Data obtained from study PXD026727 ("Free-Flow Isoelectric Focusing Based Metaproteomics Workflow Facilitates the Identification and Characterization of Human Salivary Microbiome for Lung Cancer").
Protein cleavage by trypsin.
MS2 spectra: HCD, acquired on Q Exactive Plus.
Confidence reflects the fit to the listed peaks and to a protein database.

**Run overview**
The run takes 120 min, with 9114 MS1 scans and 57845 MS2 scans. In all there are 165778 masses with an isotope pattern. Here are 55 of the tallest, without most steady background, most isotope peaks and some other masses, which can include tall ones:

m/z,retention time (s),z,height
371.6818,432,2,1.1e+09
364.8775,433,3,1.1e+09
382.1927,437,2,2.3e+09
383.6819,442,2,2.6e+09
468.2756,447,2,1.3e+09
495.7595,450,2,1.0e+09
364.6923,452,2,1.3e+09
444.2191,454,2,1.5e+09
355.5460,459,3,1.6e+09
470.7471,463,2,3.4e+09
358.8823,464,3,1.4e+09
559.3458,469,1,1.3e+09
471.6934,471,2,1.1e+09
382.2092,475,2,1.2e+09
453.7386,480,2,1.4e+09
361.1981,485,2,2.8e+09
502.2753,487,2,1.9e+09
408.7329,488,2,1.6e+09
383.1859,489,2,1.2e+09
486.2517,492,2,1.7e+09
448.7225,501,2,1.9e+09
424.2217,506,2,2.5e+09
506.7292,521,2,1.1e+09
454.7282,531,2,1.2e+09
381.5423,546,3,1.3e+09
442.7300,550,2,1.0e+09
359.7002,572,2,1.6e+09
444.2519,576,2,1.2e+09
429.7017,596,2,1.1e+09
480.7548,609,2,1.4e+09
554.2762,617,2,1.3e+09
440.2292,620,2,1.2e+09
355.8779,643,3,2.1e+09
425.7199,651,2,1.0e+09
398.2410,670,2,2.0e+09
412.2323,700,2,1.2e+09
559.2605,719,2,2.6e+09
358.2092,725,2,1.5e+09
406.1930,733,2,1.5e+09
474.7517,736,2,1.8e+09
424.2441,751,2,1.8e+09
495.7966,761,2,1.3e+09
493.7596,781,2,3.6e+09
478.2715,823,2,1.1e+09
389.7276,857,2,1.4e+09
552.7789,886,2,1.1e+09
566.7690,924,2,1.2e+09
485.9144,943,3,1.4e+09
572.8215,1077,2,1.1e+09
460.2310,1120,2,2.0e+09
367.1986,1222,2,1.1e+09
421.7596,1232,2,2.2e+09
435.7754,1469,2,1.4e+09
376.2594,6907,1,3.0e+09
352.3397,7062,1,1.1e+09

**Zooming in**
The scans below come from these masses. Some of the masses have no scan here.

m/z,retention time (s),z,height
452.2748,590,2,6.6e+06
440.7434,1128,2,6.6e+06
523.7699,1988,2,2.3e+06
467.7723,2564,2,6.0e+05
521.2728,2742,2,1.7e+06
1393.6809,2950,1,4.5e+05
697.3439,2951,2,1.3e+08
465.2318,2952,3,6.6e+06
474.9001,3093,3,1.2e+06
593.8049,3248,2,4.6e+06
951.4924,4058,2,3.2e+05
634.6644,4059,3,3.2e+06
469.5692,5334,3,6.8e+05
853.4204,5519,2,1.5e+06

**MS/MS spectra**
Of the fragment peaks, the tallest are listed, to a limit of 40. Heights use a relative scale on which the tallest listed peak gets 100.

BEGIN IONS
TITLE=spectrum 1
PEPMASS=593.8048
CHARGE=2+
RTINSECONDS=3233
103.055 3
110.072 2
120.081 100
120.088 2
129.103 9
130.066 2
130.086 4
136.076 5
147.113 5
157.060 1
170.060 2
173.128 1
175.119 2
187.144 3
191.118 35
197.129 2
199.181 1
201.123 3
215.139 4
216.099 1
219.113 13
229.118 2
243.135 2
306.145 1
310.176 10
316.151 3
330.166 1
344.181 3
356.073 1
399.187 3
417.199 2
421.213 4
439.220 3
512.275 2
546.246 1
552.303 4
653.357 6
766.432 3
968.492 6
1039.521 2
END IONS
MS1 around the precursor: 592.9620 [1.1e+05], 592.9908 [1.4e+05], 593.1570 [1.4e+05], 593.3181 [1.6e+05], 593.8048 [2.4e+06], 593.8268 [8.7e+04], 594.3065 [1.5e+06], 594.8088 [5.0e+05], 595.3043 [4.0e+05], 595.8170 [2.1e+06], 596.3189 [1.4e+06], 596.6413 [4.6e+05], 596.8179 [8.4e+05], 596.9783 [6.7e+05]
Proposed peptide: FASDITLEYK [almost certain, 99%]
Fragment annotation: F immonium (120.081); y1-H2O (129.103); y1-NH3 (130.086); Y immonium (136.076); y1 (147.113); int. IT-CO (187.144); a2 (191.118); int. IT-H2O (197.129); int. DI-CO (201.123); int. IT (215.139); b2 (219.113); int. DI (229.118); int. LE (243.135); b3 (306.145); y2 (310.176); int. SDI (316.151); int. DIT (330.166); int. TLE (344.181); int. SDIT (417.199); y3-H2O (421.213); y3 (439.220); y4 (552.303); y5 (653.357); y6 (766.432); y8 (968.492); y9 (1039.521)

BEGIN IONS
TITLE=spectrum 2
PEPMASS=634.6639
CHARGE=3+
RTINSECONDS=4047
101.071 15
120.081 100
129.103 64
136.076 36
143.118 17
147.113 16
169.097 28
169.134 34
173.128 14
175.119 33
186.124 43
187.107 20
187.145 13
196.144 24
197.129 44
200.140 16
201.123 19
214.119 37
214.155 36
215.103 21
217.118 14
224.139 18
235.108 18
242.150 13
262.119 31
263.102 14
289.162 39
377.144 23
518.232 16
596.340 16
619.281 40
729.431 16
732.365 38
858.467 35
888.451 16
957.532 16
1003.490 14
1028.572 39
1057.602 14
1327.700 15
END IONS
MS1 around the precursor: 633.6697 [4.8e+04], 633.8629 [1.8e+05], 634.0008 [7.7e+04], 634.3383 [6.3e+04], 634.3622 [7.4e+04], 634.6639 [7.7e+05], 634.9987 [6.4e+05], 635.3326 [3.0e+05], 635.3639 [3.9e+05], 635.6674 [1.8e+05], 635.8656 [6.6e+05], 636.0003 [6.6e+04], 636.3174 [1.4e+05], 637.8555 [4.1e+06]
Proposed peptide: VDFNVPVKDGVITNDNR [almost certain, 99%]
Fragment annotation: F immonium (120.081); y1 (175.119); a2 (187.107); b2 (215.103); y2 (289.162); int. DFN (377.144); y4 (518.232); int. PVKDGV (596.340); y5 (619.281); y6 (732.365); y8 (888.451); y9 (1003.490); y12 (1327.700)

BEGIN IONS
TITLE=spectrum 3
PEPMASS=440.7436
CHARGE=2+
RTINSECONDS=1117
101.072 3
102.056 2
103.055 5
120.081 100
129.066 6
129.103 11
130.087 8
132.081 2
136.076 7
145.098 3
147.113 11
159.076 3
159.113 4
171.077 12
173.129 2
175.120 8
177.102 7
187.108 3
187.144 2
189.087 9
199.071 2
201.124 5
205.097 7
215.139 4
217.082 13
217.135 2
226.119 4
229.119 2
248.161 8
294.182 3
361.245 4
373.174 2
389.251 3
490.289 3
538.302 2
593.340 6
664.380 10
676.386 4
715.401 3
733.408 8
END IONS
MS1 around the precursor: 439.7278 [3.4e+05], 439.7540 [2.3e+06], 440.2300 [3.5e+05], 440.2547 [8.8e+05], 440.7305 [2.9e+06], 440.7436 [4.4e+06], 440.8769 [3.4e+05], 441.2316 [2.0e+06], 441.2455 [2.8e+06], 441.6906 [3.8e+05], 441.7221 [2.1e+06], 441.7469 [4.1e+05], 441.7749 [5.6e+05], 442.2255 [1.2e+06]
Proposed peptide: FGSVELTK [almost certain, 99%]
Fragment annotation: E immonium (102.056); F immonium (120.081); y1-H2O (129.103); y1-NH3 (130.087); y1 (147.113); int. SV-CO (159.113); a2 (177.102); int. SV (187.108); int. LT-CO (187.144); int. VE-CO (201.124); b2 (205.097); int. LT (215.139); int. VE (229.119); y2 (248.161); y3 (361.245); int. GSVE (373.174); y4 (490.289); y6 (676.386); y7-H2O (715.401); y7 (733.408)

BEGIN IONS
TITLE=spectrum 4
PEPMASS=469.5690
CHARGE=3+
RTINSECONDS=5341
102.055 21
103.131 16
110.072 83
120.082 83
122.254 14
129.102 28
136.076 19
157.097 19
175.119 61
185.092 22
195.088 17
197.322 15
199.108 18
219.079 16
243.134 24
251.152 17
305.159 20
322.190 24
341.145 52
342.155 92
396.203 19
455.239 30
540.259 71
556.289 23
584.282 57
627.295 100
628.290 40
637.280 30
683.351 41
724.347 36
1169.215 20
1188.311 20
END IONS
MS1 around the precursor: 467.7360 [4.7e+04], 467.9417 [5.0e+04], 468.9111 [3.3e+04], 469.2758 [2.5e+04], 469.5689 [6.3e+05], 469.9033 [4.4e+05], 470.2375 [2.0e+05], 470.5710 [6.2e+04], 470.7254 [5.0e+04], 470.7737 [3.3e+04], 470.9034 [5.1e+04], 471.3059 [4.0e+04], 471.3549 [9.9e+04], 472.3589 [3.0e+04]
Proposed peptide: FGHLEVPSSMFR [almost certain, 99%]
Fragment annotation: E immonium (102.055); H immonium (110.072); F immonium (120.082); int. PS-CO (157.097); y1 (175.119); int. PS (185.092); int. GH (195.088); int. SM (219.079); int. LE (243.134); int. HL (251.152); y2-NH3 (305.159); y2 (322.190); b3 (342.155); b4 (455.239); y4 (540.259); a5 (556.289); b5 (584.282); y5 (627.295); y5 isotope (628.290); b6 (683.351); y6 (724.347)

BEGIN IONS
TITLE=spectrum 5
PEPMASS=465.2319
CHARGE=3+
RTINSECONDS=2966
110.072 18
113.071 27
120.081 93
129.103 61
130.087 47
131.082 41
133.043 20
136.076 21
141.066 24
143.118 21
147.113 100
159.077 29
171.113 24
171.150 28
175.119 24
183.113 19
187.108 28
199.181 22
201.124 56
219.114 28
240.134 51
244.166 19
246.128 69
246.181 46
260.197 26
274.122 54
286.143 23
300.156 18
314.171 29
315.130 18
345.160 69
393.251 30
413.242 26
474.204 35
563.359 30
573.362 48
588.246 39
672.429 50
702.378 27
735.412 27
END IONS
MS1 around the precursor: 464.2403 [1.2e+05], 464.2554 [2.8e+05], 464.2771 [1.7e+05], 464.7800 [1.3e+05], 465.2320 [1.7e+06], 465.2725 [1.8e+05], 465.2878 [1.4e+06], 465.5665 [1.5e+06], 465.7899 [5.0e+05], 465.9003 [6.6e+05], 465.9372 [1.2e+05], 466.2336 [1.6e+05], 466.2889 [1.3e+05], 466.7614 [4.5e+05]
Proposed peptide: C(+57.02)LAENAGDVAFVK [almost certain, 99%]
Fragment annotation: F immonium (120.081); y1-H2O (129.103); y1-NH3 (130.087); a1 (133.043); int. VA-CO (143.118); y1 (147.113); int. VA (171.113); int. AF (219.114); a2 (246.128); y2 (246.181); b2 (274.122); int. DVA (286.143); int. LAE (314.171); int. AEN (315.130); b3 (345.160); y3 (393.251); b4 (474.204); y5 (563.359); b5 (588.246); y7 (735.412)

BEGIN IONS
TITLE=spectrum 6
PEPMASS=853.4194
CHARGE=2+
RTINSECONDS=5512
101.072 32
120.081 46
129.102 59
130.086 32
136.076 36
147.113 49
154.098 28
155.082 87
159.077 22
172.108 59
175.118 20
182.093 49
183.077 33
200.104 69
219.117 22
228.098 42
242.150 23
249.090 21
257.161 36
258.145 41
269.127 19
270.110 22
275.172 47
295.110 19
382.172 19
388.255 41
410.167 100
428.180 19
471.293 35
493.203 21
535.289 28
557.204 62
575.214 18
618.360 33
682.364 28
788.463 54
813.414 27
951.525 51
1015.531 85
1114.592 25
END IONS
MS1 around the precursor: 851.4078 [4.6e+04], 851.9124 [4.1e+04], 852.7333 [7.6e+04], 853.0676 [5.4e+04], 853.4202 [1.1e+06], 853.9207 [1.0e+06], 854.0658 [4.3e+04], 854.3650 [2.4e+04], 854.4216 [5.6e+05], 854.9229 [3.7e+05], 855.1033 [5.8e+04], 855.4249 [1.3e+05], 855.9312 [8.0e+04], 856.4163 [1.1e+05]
Proposed peptide: QASGTM(+15.99)VYGLFM(+15.99)LQK [almost certain, 99%]
Fragment annotation: a1 (101.072); F immonium (120.081); y1-H2O (129.102); y1-NH3 (130.086); Y immonium (136.076); y1 (147.113); int. AS (159.077); a2 (172.108); b2-H2O (182.093); b2-NH3 (183.077); b2 (200.104); int. LQ (242.150); int. TM(+15.99) (249.090); y2-H2O (257.161); y2-NH3 (258.145); b3-H2O (269.127); b3-NH3 (270.110); y2 (275.172); int. FM(+15.99) (295.110); y3 (388.255); b5-NH3 (428.180); y4-CH4SO (471.293); y4 (535.289); b6-NH3 (575.214); y5-CH4SO (618.360); y5 (682.364); y7-CH4SO (788.463); y8-CH4SO (951.525); y8 (1015.531); y9 (1114.592)

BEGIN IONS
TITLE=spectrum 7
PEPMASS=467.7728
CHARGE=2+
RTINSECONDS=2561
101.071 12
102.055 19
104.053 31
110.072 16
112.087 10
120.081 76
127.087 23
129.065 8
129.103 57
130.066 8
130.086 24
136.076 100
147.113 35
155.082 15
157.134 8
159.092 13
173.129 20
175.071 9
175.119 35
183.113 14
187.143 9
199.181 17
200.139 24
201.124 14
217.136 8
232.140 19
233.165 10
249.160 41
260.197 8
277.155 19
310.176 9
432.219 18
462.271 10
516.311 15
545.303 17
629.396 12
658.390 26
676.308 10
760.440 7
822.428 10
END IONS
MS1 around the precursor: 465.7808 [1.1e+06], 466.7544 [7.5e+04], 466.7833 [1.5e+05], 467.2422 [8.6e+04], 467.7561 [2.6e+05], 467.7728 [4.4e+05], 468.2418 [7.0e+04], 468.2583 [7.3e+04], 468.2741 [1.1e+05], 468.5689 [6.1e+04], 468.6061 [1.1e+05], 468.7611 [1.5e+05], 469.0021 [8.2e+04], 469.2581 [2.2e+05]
Proposed peptide: LYLLAEGR [almost certain, 98%]
Fragment annotation: E immonium (102.055); R-NH3 immonium (112.087); Y immonium (136.076); y1 (175.119); y2 (232.140); a2 (249.160); b2 (277.155); y4 (432.219); y5 (545.303); y6 (658.390)

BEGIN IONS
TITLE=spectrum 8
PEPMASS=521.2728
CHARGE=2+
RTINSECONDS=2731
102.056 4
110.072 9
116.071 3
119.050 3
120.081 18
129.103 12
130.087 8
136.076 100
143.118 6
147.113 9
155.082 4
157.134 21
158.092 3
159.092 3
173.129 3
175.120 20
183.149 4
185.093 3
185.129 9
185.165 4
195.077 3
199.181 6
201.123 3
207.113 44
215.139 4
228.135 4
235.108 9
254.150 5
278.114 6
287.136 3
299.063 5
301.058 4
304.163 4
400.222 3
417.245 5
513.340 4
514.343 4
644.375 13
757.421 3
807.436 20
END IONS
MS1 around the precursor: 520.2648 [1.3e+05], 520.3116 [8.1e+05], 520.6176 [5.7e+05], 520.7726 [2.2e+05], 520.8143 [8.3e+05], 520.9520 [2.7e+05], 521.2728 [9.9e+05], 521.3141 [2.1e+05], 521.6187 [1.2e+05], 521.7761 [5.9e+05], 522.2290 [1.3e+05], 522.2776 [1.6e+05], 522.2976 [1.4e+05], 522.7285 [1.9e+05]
Proposed peptide: AYYNLLER [almost certain, 99%]
Fragment annotation: E immonium (102.056); Y immonium (136.076); y1-NH3 (158.092); y1 (175.120); a2 (207.113); int. NL (228.135); b2 (235.108); int. YN (278.114); y2-NH3 (287.136); y2 (304.163); y3-NH3 (400.222); y3 (417.245); y5 (644.375); y6 (807.436)

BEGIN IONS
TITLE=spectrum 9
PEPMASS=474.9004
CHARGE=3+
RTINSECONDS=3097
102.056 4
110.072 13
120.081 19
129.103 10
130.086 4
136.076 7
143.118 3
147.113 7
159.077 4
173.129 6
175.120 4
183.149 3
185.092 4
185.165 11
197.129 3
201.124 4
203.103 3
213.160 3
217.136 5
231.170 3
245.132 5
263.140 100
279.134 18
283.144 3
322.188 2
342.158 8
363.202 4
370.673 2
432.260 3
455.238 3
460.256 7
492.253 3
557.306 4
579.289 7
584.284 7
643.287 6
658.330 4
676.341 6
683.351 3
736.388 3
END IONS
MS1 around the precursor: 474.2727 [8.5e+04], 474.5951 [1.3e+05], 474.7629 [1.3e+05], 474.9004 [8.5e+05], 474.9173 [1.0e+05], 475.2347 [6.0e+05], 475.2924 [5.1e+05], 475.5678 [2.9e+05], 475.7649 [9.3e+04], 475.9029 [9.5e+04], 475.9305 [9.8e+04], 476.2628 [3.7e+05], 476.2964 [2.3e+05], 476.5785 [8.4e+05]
Against scan 4, this peptide measures about 15.99 Da heavier. The peaks in common include scan 4's b3, b4, b5, b6, y1 and y2. Moved by the same mass: scan 4's y5 to 643.287.
Proposed peptide: FGHLEVPSSM(+15.99)FR [almost certain, 99%]
Fragment annotation: E immonium (102.056); H immonium (110.072); F immonium (120.081); y1 (175.120); y2 (322.188); b3 (342.158); y6++ (370.673); b4 (455.238); y4-CH4SO (492.253); y5-CH4SO (579.289); b5 (584.284); y5 (643.287); y6-CH4SO (676.341); b6 (683.351)

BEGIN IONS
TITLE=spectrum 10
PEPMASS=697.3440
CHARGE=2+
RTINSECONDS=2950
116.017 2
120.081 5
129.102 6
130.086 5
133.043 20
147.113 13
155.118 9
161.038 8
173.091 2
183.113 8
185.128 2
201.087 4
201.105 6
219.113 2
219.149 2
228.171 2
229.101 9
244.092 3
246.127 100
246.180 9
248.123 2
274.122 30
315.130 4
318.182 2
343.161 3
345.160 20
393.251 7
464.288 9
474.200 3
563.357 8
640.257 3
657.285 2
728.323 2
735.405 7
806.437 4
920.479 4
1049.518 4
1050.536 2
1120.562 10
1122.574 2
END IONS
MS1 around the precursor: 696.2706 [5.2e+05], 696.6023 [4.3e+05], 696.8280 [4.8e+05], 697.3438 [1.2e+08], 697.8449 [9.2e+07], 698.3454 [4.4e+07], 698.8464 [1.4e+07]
Same neutral mass as scan 5, in a different charge state and at about the same time. Recurring here: that scan's b2, b3, b4, y1, y2, y3, y5 and y7.
Proposed peptide: C(+57.02)LAENAGDVAFVK [almost certain, 99%]
Fragment annotation: F immonium (120.081); y1-H2O (129.102); y1-NH3 (130.086); a1 (133.043); y1 (147.113); int. AE-CO (173.091); int. LA (185.128); int. AE (201.087); int. AF (219.113); y2-H2O (228.171); int. EN (244.092); a2 (246.127); y2 (246.180); b2 (274.122); int. AEN (315.130); int. VAF (318.182); int. AGDV (343.161); b3 (345.160); y3 (393.251); y4 (464.288); b4 (474.200); y5 (563.357); y7 (735.405); y8 (806.437); y9 (920.479); y10 (1049.518); y10 isotope (1050.536); y11 (1120.562)

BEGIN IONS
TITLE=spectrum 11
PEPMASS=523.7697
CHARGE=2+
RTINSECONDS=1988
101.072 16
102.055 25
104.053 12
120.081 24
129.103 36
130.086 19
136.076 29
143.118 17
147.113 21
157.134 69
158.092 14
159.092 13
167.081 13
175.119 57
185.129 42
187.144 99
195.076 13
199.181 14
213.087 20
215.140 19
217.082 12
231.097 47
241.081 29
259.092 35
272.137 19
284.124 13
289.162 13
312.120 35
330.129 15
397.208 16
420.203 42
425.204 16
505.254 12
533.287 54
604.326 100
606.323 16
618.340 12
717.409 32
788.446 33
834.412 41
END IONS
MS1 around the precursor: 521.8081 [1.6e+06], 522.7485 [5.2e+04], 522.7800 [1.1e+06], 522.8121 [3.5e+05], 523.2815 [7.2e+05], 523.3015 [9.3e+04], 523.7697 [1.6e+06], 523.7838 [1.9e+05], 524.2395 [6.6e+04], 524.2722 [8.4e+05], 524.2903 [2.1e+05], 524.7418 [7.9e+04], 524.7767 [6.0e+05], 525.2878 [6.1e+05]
Proposed peptide: EEALALMNR [almost certain, 99%]
Fragment annotation: a1 (102.055); M immonium (104.053); int. AL-CO (157.134); y1-NH3 (158.092); y1 (175.119); int. AL (185.129); a2 (231.097); b2-H2O (241.081); b2 (259.092); y2-NH3 (272.137); y2 (289.162); b3-H2O (312.120); b3 (330.129); y3 (420.203); b4-H2O (425.204); y4 (533.287); y5 (604.326); y6 (717.409); y7 (788.446)

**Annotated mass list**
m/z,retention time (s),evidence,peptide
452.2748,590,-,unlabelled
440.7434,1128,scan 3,FGSVELTK
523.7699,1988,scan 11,EEALALMNR
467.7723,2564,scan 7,LYLLAEGR
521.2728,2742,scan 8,AYYNLLER
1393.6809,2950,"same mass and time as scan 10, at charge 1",C(+57.02)LAENAGDVAFVK
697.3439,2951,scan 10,C(+57.02)LAENAGDVAFVK
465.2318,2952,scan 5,C(+57.02)LAENAGDVAFVK
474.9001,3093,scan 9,FGHLEVPSSM(+15.99)FR
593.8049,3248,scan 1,FASDITLEYK
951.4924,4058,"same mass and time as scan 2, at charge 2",VDFNVPVKDGVITNDNR
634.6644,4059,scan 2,VDFNVPVKDGVITNDNR
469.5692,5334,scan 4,FGHLEVPSSMFR
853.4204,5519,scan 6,QASGTM(+15.99)VYGLFM(+15.99)LQK